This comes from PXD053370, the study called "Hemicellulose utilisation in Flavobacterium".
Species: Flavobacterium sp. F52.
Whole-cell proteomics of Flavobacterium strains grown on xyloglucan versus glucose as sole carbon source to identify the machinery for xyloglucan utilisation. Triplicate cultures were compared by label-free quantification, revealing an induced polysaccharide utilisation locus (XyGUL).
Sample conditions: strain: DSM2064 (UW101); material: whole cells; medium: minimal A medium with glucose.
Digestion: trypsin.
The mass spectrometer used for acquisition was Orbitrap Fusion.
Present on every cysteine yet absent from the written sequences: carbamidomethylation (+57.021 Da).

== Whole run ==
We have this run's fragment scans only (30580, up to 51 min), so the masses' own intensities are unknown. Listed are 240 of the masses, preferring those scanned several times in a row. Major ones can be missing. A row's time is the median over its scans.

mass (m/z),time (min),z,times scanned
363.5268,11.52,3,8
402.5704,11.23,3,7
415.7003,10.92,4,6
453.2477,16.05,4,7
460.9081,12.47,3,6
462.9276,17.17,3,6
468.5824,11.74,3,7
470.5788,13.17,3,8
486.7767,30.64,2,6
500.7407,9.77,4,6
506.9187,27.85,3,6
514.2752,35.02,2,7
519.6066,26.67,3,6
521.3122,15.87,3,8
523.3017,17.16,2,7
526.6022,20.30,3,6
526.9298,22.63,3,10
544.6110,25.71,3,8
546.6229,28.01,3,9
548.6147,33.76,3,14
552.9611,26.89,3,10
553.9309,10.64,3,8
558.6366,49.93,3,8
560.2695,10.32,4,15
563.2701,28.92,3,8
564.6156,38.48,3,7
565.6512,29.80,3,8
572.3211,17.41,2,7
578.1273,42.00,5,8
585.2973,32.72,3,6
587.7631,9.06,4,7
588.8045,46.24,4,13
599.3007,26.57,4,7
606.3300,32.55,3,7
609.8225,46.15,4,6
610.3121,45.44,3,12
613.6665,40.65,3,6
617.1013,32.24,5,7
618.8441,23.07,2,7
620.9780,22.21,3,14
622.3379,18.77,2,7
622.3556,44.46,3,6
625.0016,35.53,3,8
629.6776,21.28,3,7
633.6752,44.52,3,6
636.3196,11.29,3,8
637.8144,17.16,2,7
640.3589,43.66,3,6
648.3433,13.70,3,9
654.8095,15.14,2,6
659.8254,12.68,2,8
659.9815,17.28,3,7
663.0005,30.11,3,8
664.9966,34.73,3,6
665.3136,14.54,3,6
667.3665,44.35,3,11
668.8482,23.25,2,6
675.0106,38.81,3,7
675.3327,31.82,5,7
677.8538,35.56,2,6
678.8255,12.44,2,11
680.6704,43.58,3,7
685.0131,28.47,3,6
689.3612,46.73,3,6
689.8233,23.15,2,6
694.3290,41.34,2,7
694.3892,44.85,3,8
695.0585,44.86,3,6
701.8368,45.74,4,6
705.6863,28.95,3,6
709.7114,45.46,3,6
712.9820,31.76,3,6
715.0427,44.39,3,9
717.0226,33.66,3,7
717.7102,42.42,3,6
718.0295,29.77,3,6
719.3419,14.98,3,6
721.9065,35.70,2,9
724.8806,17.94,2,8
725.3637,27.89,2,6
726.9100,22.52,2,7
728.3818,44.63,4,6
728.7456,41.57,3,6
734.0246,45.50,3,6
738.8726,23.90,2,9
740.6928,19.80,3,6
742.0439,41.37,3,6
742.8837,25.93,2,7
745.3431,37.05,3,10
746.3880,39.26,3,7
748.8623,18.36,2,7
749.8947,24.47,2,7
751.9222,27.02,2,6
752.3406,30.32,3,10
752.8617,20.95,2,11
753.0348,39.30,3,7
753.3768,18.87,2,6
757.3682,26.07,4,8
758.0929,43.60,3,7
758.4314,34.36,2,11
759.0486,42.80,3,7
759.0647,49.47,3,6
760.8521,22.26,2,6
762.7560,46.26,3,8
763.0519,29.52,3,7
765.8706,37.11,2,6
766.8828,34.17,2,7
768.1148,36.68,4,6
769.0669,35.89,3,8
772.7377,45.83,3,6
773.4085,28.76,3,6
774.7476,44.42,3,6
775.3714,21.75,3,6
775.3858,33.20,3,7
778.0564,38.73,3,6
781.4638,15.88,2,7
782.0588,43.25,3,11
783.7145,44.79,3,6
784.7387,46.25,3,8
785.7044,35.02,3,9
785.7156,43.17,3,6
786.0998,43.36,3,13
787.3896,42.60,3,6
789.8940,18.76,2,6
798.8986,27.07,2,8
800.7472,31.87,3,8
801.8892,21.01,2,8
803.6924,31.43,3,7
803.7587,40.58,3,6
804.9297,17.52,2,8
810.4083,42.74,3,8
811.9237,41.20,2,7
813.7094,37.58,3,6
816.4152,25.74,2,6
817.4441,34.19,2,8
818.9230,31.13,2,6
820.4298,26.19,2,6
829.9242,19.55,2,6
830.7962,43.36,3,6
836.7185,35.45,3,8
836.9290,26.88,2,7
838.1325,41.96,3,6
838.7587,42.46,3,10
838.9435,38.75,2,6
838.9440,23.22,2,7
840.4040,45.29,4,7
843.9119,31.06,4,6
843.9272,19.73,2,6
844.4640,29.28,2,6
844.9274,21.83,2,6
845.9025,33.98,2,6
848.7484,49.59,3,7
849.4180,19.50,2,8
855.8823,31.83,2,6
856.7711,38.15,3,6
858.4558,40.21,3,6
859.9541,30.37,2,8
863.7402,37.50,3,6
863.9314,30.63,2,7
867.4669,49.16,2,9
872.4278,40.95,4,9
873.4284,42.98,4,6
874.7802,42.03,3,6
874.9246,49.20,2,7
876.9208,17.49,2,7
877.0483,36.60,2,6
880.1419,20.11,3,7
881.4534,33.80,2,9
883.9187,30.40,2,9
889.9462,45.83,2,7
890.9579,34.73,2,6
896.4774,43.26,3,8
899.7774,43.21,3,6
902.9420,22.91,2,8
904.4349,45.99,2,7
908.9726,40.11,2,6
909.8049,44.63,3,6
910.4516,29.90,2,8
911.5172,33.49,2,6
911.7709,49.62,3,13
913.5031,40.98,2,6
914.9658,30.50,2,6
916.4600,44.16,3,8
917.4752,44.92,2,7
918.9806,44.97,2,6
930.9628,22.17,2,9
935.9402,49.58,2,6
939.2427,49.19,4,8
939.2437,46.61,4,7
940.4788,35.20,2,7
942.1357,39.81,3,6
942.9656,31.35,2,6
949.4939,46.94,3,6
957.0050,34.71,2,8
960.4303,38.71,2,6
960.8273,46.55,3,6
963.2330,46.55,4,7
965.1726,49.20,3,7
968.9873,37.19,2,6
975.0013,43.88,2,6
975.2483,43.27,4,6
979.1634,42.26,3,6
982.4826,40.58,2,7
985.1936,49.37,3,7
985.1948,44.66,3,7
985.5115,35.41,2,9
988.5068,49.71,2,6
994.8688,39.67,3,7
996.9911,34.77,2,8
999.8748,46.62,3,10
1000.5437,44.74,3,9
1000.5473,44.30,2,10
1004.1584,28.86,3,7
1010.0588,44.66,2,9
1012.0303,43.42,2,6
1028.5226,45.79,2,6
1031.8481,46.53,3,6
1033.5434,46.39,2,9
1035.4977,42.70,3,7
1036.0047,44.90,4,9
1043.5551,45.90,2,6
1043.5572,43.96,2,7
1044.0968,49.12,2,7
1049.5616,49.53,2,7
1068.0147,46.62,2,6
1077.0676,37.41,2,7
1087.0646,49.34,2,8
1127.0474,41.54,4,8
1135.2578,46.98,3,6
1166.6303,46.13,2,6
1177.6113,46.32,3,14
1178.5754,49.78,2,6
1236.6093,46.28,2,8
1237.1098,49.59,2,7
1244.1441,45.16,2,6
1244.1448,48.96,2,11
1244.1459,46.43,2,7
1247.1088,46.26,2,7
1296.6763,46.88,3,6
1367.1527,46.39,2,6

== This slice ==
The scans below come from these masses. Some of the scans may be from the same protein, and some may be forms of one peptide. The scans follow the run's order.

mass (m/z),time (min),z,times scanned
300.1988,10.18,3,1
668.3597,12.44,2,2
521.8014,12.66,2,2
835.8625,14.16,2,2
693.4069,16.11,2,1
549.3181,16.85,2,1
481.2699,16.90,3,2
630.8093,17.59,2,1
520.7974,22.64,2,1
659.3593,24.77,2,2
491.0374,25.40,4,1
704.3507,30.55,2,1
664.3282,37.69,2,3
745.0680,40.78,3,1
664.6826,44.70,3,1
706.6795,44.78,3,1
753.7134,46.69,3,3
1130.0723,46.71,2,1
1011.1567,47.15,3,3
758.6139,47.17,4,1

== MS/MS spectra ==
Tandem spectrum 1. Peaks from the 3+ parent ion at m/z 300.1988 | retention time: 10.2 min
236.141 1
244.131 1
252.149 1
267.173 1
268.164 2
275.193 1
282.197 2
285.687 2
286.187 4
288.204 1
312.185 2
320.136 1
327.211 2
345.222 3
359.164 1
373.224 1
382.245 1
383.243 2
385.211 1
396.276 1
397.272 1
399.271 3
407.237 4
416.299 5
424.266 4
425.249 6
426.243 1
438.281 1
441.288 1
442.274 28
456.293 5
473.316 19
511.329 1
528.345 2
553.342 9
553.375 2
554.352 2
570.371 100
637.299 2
Matched peaks: 268.164 (internal-PGL), 285.687 (y5++), 286.187 (y2-NH3), 399.271 (y3-NH3), 416.299 (y3), 424.266 (internal-PGLR), 456.293 (y4-NH3), 473.316 (y4), 553.342 (y5-NH3), 570.371 (y5)
Likeliest peptide: ISKPGLRK (0.90)
Protein: Small ribosomal subunit protein uS8 (rpsH, A0A1G5J7I5, Flavobacterium anhuiense)

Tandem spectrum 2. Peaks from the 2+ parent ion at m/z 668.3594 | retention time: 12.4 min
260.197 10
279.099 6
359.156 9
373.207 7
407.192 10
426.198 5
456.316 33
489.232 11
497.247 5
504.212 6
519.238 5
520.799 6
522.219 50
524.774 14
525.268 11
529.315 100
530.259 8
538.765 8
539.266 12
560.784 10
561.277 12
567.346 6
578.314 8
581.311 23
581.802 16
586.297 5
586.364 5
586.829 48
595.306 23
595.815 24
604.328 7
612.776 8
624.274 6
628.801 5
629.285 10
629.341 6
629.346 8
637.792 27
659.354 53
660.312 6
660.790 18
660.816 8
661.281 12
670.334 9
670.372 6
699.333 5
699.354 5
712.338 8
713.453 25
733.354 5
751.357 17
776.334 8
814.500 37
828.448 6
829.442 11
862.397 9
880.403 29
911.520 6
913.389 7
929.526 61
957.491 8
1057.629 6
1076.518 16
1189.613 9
Matched peaks: 260.197 (y2), 279.099 (b2), 359.156 (internal-DKD), 407.192 (b3), 456.316 (y4), 489.232 (b8++), 504.212 (b4-H2O), 520.799 (y9-NH3++), 522.219 (b4), 529.315 (y9++), 530.259 (b9-NH3++), 538.765 (b9++), 567.346 (y5-H2O), 578.314 (y10-NH3++), 586.297 (b10-H2O++), 586.829 (y10++), 595.306 (b10++), 659.354 (precursor-H2O++), 713.453 (y6), 733.354 (b6-H2O), 751.357 (b6), 814.500 (y7), 862.397 (b7-H2O), 880.403 (b7), 911.520 (y8-H2O), 929.526 (y8), 1057.629 (y9), 1076.518 (b9), 1189.613 (b10)
Likeliest peptide: YDKDTKEPVIK (0.99)
Protein: Small ribosomal subunit protein uS8 (rpsH, A0A1G5J7I5, Flavobacterium anhuiense)

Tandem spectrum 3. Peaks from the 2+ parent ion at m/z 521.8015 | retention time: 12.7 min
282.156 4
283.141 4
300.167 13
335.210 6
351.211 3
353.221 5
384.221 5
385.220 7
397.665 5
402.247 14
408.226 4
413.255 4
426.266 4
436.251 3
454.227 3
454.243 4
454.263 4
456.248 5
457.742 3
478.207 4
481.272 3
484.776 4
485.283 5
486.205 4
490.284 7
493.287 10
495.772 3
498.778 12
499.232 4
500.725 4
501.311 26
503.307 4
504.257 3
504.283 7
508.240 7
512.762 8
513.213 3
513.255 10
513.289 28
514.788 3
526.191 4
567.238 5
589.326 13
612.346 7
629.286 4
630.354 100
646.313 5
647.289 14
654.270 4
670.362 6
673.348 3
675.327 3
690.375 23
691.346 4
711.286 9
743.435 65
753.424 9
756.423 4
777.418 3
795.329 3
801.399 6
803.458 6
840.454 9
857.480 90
Matched peaks: 282.156 (b3-H2O), 283.141 (b3-NH3), 300.167 (b3), 385.220 (y3-NH3), 402.247 (y3), 413.255 (b4), 484.776 (y8-NH3++), 493.287 (y8++), 501.311 (y4), 513.289 (precursor-NH3++), 612.346 (y5-H2O), 630.354 (y5), 743.435 (y6), 840.454 (y7-NH3), 857.480 (y7)
Likeliest peptide: GKNIEVVQR (0.99)

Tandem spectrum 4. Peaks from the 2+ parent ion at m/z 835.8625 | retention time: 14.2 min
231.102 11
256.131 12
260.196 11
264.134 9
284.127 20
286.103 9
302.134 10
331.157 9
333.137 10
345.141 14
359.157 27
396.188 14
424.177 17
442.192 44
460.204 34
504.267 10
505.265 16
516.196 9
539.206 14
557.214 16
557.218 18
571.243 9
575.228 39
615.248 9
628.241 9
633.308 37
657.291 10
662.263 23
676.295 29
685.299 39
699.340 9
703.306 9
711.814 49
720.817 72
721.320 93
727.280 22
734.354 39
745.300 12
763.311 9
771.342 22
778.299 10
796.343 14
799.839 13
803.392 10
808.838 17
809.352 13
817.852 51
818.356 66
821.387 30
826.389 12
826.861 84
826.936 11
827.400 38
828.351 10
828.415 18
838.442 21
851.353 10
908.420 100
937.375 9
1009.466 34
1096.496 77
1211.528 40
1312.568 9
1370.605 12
Matched peaks: 260.196 (y2), 284.127 (b3-H2O), 302.134 (b3), 345.141 (internal-AGTD), 359.157 (b4), 442.192 (b5-H2O), 460.204 (b5), 504.267 (y4), 557.218 (b6-H2O), 575.228 (b6), 633.308 (y5), 662.263 (b7), 676.295 (y13-H2O++), 685.299 (y13++), 711.814 (y14-H2O++), 720.817 (y14++), 721.320 (y14++ M+1), 734.354 (y6), 745.300 (b8-H2O), 763.311 (b8), 771.342 (y15++), 821.387 (y7), 826.861 (precursor-H2O++), 908.420 (y8), 937.375 (b10), 1009.466 (y9), 1096.496 (y10), 1211.528 (y11), 1312.568 (y12)
Likeliest peptide: ETAGTDSTSSTEEDLK (0.99)

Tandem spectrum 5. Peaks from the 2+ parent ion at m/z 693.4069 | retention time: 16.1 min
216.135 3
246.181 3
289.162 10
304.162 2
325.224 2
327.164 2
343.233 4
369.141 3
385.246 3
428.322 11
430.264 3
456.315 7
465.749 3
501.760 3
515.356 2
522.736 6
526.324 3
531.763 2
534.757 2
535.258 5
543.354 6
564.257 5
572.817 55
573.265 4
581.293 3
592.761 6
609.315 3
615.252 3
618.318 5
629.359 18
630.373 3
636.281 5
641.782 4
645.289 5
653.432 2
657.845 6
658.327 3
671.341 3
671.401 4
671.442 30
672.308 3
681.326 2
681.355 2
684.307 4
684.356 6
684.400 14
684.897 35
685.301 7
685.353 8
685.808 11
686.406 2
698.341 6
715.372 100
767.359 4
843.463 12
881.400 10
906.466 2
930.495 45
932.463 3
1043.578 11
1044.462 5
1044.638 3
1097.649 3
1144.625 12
Matched peaks: 216.135 (internal-SK), 289.162 (y2), 325.224 (b3-H2O), 343.233 (b3), 428.322 (a4), 430.264 (internal-TISK), 456.315 (b4), 465.749 (y8++), 515.356 (a5), 526.324 (b5-NH3), 543.354 (b5), 572.817 (y10++), 618.318 (y5), 629.359 (y11++), 653.432 (b6-H2O), 671.442 (b6), 684.400 (precursor-H2O++), 684.897 (precursor-NH3++), 698.341 (y6-NH3), 715.372 (y6), 843.463 (y7), 930.495 (y8), 1043.578 (y9), 1097.649 (b10), 1144.625 (y10)
Likeliest peptide: KITISKPSIENR (0.99)

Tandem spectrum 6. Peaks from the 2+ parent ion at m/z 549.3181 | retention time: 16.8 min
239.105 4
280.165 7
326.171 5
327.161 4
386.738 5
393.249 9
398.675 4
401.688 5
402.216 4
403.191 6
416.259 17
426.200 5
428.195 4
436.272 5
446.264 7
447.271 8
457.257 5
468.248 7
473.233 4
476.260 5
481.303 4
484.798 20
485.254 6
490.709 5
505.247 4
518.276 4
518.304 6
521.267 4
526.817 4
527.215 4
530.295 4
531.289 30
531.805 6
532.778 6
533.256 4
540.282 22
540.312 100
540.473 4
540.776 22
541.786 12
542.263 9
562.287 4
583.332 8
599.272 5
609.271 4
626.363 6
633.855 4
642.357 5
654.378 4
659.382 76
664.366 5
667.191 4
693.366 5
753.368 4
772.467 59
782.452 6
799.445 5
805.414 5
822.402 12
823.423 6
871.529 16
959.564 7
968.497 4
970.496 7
Matched peaks: 326.171 (b3), 386.738 (y6++), 416.259 (y3), 436.272 (y7++), 484.798 (y8++), 531.289 (y4), 540.312 (precursor-H2O++), 642.357 (y5-NH3), 659.382 (y5), 664.366 (b6-H2O), 772.467 (y6), 871.529 (y7)
Likeliest peptide: EPVIKDIQR (0.99)
Protein: Small ribosomal subunit protein uS8 (rpsH, A0A1G5J7I5, Flavobacterium anhuiense)

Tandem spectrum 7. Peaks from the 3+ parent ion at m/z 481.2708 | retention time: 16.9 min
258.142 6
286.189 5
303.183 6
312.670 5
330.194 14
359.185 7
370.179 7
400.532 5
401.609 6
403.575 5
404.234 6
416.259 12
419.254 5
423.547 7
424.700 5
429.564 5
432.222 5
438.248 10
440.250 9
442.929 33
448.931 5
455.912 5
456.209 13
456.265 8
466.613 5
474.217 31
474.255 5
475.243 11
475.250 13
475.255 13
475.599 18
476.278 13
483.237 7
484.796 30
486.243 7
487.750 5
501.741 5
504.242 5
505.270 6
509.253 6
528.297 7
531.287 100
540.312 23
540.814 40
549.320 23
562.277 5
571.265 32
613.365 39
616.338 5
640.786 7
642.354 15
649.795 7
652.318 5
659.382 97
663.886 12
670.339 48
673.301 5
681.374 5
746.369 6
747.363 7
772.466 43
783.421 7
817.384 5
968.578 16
Relative to scan 6, this peptide measures about 344.17 Da heavier. The peaks in common include that scan's y3, y4, y5, y6 and y8++. Shifted by that mass: that scan's b3 to 670.339 (b6 here).
Matched peaks: 258.142 (internal-KE), 330.194 (y5++), 416.259 (y3), 442.929 (y11+++), 456.209 (b4-H2O), 456.265 (b8++), 474.217 (b4), 475.599 (precursor-NH3+++), 476.278 (y8-NH3++), 484.796 (y8++), 531.287 (y4), 540.312 (y9-H2O++), 549.320 (y9++), 571.265 (b5), 613.365 (y10++), 642.354 (y5-NH3), 652.318 (b6-H2O), 659.382 (y5), 663.886 (y11++), 670.339 (b6), 772.466 (y6), 783.421 (b7), 968.578 (y8)
Likeliest peptide: DTKEPVIKDIQR (0.99)
Protein: Small ribosomal subunit protein uS8 (rpsH, A0A1G5J7I5, Flavobacterium anhuiense)

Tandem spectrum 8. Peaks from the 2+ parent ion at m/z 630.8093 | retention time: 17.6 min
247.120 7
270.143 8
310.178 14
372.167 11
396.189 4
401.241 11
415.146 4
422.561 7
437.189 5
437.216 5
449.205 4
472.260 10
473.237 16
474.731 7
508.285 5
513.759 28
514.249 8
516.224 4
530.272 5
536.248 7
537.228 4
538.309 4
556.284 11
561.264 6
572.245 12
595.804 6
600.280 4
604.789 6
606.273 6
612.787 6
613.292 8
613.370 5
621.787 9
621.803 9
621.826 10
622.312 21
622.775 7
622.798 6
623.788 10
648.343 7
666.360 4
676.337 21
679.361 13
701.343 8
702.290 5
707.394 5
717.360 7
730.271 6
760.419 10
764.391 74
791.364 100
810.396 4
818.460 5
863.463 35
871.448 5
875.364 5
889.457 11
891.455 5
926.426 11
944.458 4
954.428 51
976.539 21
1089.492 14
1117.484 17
Matched peaks: 372.167 (b3), 437.189 (b8++), 513.759 (y9++), 572.245 (b5), 621.803 (precursor-H2O++), 760.419 (y7), 871.448 (y8-H2O), 889.457 (y8)
Likeliest peptide: SFHEAVSDLQK (0.90)

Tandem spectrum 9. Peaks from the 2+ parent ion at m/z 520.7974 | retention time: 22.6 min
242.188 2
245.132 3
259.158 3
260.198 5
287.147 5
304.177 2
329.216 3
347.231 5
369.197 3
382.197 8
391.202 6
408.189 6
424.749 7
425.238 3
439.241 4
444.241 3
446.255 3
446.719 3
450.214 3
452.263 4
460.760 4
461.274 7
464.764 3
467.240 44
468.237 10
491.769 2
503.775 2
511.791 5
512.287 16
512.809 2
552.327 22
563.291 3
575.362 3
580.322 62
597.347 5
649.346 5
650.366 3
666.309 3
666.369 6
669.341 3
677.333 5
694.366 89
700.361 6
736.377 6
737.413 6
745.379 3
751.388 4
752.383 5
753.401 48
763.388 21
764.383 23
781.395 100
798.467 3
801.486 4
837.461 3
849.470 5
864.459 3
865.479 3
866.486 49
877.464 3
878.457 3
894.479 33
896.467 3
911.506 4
Matched peaks: 242.188 (y2-H2O), 260.198 (y2), 287.147 (b2-NH3), 304.177 (b2), 329.216 (y3-H2O), 347.231 (y3), 382.197 (b6-H2O++), 391.202 (b6++), 439.241 (a3), 444.241 (y4-NH3), 450.214 (b3-NH3), 461.274 (y4), 467.240 (b3), 511.791 (precursor-H2O++), 512.287 (precursor-NH3++), 552.327 (a4), 563.291 (b4-NH3), 580.322 (b4), 666.369 (a5), 677.333 (b5-NH3), 694.366 (b5), 737.413 (y6), 753.401 (a6), 763.388 (b6-H2O), 764.383 (b6-NH3), 781.395 (b6), 866.486 (y7-H2O), 877.464 (b7-NH3), 894.479 (b7)
Likeliest peptide: RFYINSLK (0.99)

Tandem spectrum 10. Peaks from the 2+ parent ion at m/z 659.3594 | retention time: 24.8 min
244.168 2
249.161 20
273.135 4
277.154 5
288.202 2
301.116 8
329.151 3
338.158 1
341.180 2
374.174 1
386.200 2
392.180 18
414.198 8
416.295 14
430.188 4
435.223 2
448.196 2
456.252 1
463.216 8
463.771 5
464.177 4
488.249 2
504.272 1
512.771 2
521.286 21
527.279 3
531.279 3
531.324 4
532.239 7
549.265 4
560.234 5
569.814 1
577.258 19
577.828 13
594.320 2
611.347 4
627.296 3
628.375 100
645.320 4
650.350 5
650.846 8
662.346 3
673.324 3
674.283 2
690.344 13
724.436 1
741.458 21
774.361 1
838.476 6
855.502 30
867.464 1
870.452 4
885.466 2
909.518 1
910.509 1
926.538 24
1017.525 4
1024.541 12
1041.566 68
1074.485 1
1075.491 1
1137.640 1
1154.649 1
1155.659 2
Matched peaks: 249.161 (a2), 277.154 (b2), 288.202 (y2), 301.116 (internal-DAN), 341.180 (internal-PDK), 392.180 (b3), 414.198 (internal-IDAN), 416.295 (y3), 435.223 (a4), 463.216 (b4), 463.771 (y8++), 512.771 (y9-NH3++), 521.286 (y9++), 531.324 (y4), 549.265 (a5), 560.234 (b5-NH3), 577.258 (b5), 577.828 (y10++), 611.347 (y5-NH3), 628.375 (y5), 650.350 (precursor-H2O++), 650.846 (precursor-NH3++), 662.346 (a6), 690.344 (b6), 724.436 (y6-NH3), 741.458 (y6), 838.476 (y7-NH3), 855.502 (y7), 909.518 (y8-NH3), 926.538 (y8), 1024.541 (y9-NH3), 1041.566 (y9), 1154.649 (y10)
Likeliest peptide: YIDANIPDKIR (0.99)

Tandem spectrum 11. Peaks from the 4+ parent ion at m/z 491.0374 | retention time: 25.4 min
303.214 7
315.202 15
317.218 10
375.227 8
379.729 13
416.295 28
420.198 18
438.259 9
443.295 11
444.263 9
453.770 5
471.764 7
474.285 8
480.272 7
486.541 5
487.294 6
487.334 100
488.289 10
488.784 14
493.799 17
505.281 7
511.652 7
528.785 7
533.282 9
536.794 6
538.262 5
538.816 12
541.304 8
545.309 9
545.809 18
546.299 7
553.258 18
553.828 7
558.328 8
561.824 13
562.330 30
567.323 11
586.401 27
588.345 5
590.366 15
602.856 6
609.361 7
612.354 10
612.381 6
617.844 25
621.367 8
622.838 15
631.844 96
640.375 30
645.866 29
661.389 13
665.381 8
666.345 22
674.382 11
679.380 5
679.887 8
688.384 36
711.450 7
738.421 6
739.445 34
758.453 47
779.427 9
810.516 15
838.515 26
Matched peaks: 315.202 (y3), 379.729 (y7++), 420.198 (internal-PAHN), 443.295 (y4), 444.263 (internal-PAFK), 480.272 (b9-NH3++), 486.541 (precursor-H2O++++), 488.784 (b9++), 533.282 (internal-PAHNI), 536.794 (b10-H2O++), 541.304 (b5-NH3), 545.809 (b10++), 558.328 (b5), 561.824 (y10++), 590.366 (y5), 612.354 (internal-PAFKPA), 645.866 (y12++), 758.453 (y7)
Likeliest peptide: NTTIKIPAHNIPAFKPAK (0.99)
Protein: DNA-binding protein HU (BB050_01085, A0A1G5AT11, Flavobacterium anhuiense)

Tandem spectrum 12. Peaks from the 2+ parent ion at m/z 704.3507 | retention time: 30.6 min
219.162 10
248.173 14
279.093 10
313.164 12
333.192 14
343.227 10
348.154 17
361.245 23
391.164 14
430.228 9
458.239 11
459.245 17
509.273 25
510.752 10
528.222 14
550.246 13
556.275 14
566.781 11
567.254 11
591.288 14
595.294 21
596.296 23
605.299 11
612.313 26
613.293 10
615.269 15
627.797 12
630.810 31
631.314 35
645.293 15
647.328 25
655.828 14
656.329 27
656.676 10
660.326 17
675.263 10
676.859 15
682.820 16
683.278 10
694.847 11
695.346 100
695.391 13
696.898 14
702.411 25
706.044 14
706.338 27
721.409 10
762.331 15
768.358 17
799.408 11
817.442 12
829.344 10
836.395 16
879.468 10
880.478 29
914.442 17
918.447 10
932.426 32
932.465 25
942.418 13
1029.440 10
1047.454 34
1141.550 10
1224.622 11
Matched peaks: 343.227 (y3-H2O), 361.245 (y3), 391.164 (b4), 459.245 (y4-NH3), 509.273 (y9++), 528.222 (b5), 566.781 (y10++), 595.294 (y11++), 630.810 (y12++), 631.314 (y12++ M+1), 695.346 (precursor-H2O++), 762.331 (b7), 880.478 (y8), 932.426 (b9), 1029.440 (b10-H2O), 1047.454 (b10)
Likeliest peptide: FAGDHSFGIDLTK (0.80); else FAGDHTFGVDLTK (0.05)
The evidence is split between these peptides.

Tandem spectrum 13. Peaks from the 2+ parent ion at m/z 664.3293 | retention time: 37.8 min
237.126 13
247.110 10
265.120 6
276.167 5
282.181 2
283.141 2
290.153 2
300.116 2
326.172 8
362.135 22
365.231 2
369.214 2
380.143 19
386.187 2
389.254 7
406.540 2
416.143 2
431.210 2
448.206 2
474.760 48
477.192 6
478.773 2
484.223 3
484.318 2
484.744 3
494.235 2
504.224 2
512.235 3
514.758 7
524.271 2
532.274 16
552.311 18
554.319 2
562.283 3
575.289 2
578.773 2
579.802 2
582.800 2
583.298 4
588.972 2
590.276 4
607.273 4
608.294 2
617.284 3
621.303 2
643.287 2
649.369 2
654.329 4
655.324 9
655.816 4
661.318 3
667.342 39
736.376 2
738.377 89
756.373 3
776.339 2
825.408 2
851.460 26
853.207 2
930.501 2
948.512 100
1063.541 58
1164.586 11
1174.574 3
Matched peaks: 237.126 (a2), 247.110 (b2-H2O), 265.120 (b2), 276.167 (y2), 282.181 (internal-PIA), 326.172 (internal-DPI), 362.135 (b3-H2O), 380.143 (b3), 389.254 (y3), 474.760 (y8++), 477.192 (b4), 532.274 (y9++), 552.311 (y4), 562.283 (a5), 582.800 (y10++), 590.276 (b5), 655.324 (precursor-H2O++), 655.816 (precursor-NH3++), 661.318 (b6), 667.342 (y5), 738.377 (y6), 776.339 (b7), 851.460 (y7), 930.501 (y8-H2O), 948.512 (y8), 1063.541 (y9), 1164.586 (y10)
Likeliest peptide: YTDPIADYLTR (0.99)
Protein: Small ribosomal subunit protein uS8 (rpsH, A0A1G5J7I5, Flavobacterium anhuiense)

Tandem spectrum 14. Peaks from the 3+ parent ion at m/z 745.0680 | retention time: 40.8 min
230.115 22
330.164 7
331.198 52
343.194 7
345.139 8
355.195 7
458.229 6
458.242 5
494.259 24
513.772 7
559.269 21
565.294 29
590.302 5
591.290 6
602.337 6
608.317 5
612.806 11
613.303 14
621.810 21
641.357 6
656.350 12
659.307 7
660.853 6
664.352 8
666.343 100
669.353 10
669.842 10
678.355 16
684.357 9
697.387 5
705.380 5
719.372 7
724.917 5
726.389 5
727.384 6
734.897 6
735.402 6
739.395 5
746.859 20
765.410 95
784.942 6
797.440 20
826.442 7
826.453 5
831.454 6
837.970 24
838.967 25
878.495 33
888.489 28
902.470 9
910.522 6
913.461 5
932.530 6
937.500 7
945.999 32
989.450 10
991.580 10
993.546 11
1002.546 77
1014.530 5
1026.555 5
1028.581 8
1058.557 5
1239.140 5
Matched peaks: 230.115 (b2), 330.164 (internal-IDT), 331.198 (y3), 343.194 (b3), 355.195 (internal-PEK), 458.229 (b4), 494.259 (y4), 513.772 (b9++), 559.269 (b5), 565.294 (y5), 612.806 (b11-H2O++), 613.303 (b11-NH3++), 621.810 (b11++), 666.343 (y6), 669.353 (b12-H2O++), 669.842 (b12-NH3++), 678.355 (b12++), 684.357 (internal-PEKISE), 724.917 (y13++), 726.389 (b13-NH3++), 734.897 (b13++), 735.402 (b13++ M+1), 739.395 (precursor-NH3+++), 765.410 (y7), 826.442 (b15-NH3++), 837.970 (y15++), 878.495 (y8), 888.489 (y16++), 913.461 (b8), 937.500 (y17-NH3++), 945.999 (y17++), 991.580 (y9), 993.546 (y18-H2O++), 1002.546 (y18++), 1026.555 (b9)
Likeliest peptide: TQIDTPEKISELLVTAYPSK (0.99)

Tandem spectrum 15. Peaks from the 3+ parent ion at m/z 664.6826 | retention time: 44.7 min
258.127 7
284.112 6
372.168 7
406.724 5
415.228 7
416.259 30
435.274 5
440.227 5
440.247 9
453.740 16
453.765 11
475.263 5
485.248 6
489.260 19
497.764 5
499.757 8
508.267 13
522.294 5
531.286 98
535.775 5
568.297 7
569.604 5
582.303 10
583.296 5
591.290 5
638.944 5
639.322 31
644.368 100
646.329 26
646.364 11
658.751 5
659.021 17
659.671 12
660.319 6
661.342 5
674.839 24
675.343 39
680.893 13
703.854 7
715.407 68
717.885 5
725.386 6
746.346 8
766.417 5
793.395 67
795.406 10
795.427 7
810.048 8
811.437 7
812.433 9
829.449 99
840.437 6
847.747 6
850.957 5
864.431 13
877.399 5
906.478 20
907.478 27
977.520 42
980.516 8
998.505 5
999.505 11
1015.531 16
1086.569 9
Matched peaks: 415.228 (y8++), 416.259 (y4), 453.740 (b7++), 485.248 (internal-IAWN), 489.260 (b8++), 499.757 (y9-NH3++), 508.267 (y9++), 531.286 (y5), 582.303 (b9++), 639.322 (b10++), 644.368 (y6), 646.329 (b5), 674.839 (b11++), 675.343 (b11++ M+1), 715.407 (y7), 793.395 (b6), 811.437 (y8-H2O), 829.449 (y8), 906.478 (b7), 977.520 (b8), 998.505 (y9-NH3), 1015.531 (y9), 1086.569 (y10)
Likeliest peptide: FRNDLFIAWNALDALGR (0.50); else FRNDLFLAWNALDALGR (0.50)
The sequence fits with Ile and with Leu.
Protein: tRNA uridine(34) hydroxylase (moeZ_2, A0AAC9D181, Flavobacterium anhuiense)

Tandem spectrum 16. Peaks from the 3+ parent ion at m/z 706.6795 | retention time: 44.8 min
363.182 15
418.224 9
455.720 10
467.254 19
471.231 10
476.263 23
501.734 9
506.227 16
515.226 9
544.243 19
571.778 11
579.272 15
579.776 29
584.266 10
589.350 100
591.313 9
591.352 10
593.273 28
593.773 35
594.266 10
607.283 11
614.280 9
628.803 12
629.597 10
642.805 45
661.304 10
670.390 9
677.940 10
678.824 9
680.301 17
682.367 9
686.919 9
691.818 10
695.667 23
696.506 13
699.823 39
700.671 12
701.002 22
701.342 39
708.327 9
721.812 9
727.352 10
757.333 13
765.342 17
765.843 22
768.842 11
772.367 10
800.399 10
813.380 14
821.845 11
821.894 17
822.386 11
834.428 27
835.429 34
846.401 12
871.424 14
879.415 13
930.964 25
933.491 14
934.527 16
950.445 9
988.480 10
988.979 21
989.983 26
Matched peaks: 363.182 (y3), 467.254 (y8++), 476.263 (y4), 506.227 (b10-H2O++), 515.226 (b10++), 584.266 (b12-H2O++), 589.350 (y5), 593.273 (b12++), 593.773 (b12++ M+1), 642.805 (b13++), 699.823 (b14++), 700.671 (precursor-H2O+++), 701.002 (precursor-NH3+++), 701.342 (precursor-NH3+++ M+1), 765.342 (b15++), 765.843 (b15++ M+1), 813.380 (b16-NH3++), 821.894 (b16++), 834.428 (y7), 930.964 (y17++), 933.491 (y8), 988.480 (y18++), 988.979 (y18++ M+1)
Likeliest peptide: AADGN(deam)NDKLEGVVNMLIGMR (0.45); else AADGNN(deam)DKLEGVVNMLIGMR (0.40)
Positional isomers that this scan does not fully resolve.

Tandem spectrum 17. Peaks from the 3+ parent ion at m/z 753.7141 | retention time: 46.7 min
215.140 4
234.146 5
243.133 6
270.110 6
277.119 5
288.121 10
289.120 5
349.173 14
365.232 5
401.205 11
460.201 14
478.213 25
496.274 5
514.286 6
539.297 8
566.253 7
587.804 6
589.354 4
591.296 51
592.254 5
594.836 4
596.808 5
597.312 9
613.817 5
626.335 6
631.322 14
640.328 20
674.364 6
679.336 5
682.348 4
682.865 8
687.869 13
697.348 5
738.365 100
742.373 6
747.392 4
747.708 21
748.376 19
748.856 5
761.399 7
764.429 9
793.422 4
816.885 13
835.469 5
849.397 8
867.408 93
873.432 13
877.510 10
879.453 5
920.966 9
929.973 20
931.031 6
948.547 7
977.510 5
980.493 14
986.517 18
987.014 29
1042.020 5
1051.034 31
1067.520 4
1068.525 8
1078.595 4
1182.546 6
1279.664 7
Matched peaks: 215.140 (internal-EI-CO), 234.146 (y2), 243.133 (internal-EI), 270.110 (b3-H2O), 277.119 (internal-EF), 288.121 (b3), 349.173 (y3), 401.205 (b4), 460.201 (y4-H2O), 478.213 (y4), 496.274 (b5-H2O), 514.286 (b5), 539.297 (b10++), 587.804 (b11-H2O++), 591.296 (y5), 596.808 (b11++), 631.322 (b12-H2O++), 640.328 (b12++), 687.869 (b13-H2O++), 738.365 (y6), 747.708 (precursor-H2O+++), 761.399 (b14++), 764.429 (b7), 816.885 (y14++), 849.397 (y7-H2O), 867.408 (y7), 873.432 (y15++), 877.510 (b8), 920.966 (y16-H2O++), 929.973 (y16++), 948.547 (b9), 977.510 (y17-H2O++), 980.493 (y8), 986.517 (y17++), 987.014 (y17++ M+1), 1042.020 (y18-H2O++), 1051.034 (y18++), 1067.520 (y9), 1182.546 (y10), 1279.664 (b12)
Likeliest peptide: GTEIILHIAEDSLEFLEDSK (0.99)

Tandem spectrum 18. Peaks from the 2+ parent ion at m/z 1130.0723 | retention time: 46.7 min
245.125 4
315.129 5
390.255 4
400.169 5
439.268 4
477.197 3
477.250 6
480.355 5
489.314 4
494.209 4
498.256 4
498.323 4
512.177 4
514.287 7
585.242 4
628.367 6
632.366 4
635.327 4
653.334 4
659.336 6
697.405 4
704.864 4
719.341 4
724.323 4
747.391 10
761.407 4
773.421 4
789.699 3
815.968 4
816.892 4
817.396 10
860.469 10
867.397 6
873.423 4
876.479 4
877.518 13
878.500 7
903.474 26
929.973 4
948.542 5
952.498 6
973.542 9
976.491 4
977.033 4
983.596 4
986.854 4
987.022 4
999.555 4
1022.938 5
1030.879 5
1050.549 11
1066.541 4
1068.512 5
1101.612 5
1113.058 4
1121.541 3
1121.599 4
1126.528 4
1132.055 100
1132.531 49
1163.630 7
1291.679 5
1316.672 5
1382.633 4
Same neutral mass as scan 17, in a different charge state and at about the same time. Recurring here: scan 17's b5, b8, b9, b14++, y7, y14++, y15++ and y16++.
Matched peaks: 514.287 (b5), 761.407 (b14++), 816.892 (y14++), 867.397 (y7), 873.423 (y15++), 877.518 (b8), 929.973 (y16++), 948.542 (b9), 1121.541 (precursor-NH3++), 1382.633 (y12)
Likeliest peptide: GTEIILHIAEDSLEFLEDSK (0.90)

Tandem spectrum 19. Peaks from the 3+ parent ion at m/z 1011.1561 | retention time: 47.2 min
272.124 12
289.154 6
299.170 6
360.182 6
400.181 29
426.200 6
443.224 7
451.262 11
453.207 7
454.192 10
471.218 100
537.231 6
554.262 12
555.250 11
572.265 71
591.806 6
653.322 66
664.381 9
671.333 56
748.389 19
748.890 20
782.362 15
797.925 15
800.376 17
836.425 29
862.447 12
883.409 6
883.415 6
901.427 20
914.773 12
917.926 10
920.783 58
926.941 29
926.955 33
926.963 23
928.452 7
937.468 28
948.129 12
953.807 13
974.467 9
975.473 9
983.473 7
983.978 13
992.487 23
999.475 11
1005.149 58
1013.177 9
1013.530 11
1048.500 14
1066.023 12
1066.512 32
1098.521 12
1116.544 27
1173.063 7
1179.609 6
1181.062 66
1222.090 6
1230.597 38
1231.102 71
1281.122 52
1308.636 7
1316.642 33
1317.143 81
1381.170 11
Matched peaks: 272.124 (b3), 299.170 (internal-VQA), 400.181 (b4), 443.224 (a5), 451.262 (y3), 453.207 (b5-H2O), 454.192 (b5-NH3), 471.218 (b5), 554.262 (b6-H2O), 572.265 (b6), 653.322 (b7-H2O), 664.381 (y5), 671.333 (b7), 748.389 (y13++), 748.890 (y13++ M+1), 782.362 (b8-H2O), 797.925 (y14++), 800.376 (b8), 836.425 (y7), 862.447 (y15++), 883.415 (b16++), 901.427 (b9), 917.926 (b17-H2O++), 920.783 (y24+++), 926.941 (b17++), 926.963 (y16++), 937.468 (y8), 953.807 (y25+++), 974.467 (b18-H2O++), 983.473 (b18++), 983.978 (y17-NH3++), 992.487 (y17++), 1005.149 (precursor-H2O+++), 1048.500 (b10), 1066.023 (y18++), 1066.512 (y9), 1098.521 (b20++), 1116.544 (y19++), 1179.609 (y10), 1181.062 (y20++), 1222.090 (y21-NH3++), 1230.597 (y21++), 1231.102 (y21++ M+1), 1281.122 (y22++), 1316.642 (y23++), 1317.143 (y23++ M+1)
Likeliest peptide: GDVQATVETFMEEVKTSLETGDNVYLR (0.99)
Protein: DNA-binding protein HU (BB050_01085, A0A1G5AT11, Flavobacterium anhuiense)

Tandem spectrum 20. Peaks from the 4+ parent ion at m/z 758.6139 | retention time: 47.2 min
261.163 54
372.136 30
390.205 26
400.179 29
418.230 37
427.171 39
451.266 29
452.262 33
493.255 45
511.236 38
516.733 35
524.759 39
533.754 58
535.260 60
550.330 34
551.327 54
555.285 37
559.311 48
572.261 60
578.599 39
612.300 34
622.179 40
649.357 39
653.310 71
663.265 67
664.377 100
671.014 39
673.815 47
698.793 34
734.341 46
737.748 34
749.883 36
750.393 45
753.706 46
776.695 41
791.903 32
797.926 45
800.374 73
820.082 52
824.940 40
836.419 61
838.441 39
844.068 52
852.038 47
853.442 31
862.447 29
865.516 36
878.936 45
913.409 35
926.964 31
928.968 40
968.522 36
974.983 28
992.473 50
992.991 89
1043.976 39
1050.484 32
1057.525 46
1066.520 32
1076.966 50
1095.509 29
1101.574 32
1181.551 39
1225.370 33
The same neutral mass as scan 19, in a different charge state and at about the same time. Shared peaks include that scan's y3, y5, y7, y9, y14++, y15++, y16++ and y17++.
Matched peaks: 390.205 (y6++), 400.179 (b4), 451.266 (y3), 524.759 (y9-H2O++), 533.754 (y9++), 550.330 (y4), 572.261 (b6), 664.377 (y5), 797.926 (y14++), 800.374 (b8), 836.419 (y7), 853.442 (y15-H2O++), 862.447 (y15++), 926.964 (y16++), 974.983 (b18-NH3++), 992.473 (y17++), 1057.525 (y18-NH3++), 1066.520 (y9)
Likeliest peptide: GDVQATVETFMEEVKTSLETGDNVYLR (0.99)
Protein: DNA-binding protein HU (BB050_01085, A0A1G5AT11, Flavobacterium anhuiense)

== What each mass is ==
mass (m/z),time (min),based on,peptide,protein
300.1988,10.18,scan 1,ISKPGLRK,rpsH
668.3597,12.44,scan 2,YDKDTKEPVIK,rpsH
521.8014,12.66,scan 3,GKNIEVVQR,-
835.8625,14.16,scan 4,ETAGTDSTSSTEEDLK,-
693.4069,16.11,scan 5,KITISKPSIENR,-
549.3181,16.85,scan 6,EPVIKDIQR,rpsH
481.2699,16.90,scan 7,DTKEPVIKDIQR,rpsH
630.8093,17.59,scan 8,SFHEAVSDLQK,-
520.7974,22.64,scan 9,RFYINSLK,-
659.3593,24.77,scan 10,YIDANIPDKIR,-
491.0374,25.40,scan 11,NTTIKIPAHNIPAFKPAK,DNA-binding protein HU (A0A1G5AT11)
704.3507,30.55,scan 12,FAGDHSFGIDLTK (uncertain),-
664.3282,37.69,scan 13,YTDPIADYLTR,rpsH
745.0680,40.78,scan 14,TQIDTPEKISELLVTAYPSK,-
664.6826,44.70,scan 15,FRNDLFIAWNALDALGR (I or L uncertain),tRNA uridine(34) hydroxylase (A0AAC9D181)
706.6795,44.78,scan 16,AADGN(deam)NDKLEGVVNMLIGMR (site uncertain),-
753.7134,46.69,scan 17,GTEIILHIAEDSLEFLEDSK,-
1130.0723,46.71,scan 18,GTEIILHIAEDSLEFLEDSK,-
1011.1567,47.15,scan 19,GDVQATVETFMEEVKTSLETGDNVYLR,DNA-binding protein HU (A0A1G5AT11)
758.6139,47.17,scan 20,GDVQATVETFMEEVKTSLETGDNVYLR,DNA-binding protein HU (A0A1G5AT11)

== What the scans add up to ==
- Scans 1, 2, 6, 7 and 13: 5 peptides of Small ribosomal subunit protein uS8 (rpsH, A0A1G5J7I5, Flavobacterium anhuiense). These scans cover residues 22-32 and 85-107 of its 152 residues.
- Scans 11, 19 and 20: 2 peptides of DNA-binding protein HU (BB050_01085, A0A1G5AT11, Flavobacterium anhuiense). These scans cover residues 19-45 and 66-83 of its 96 residues.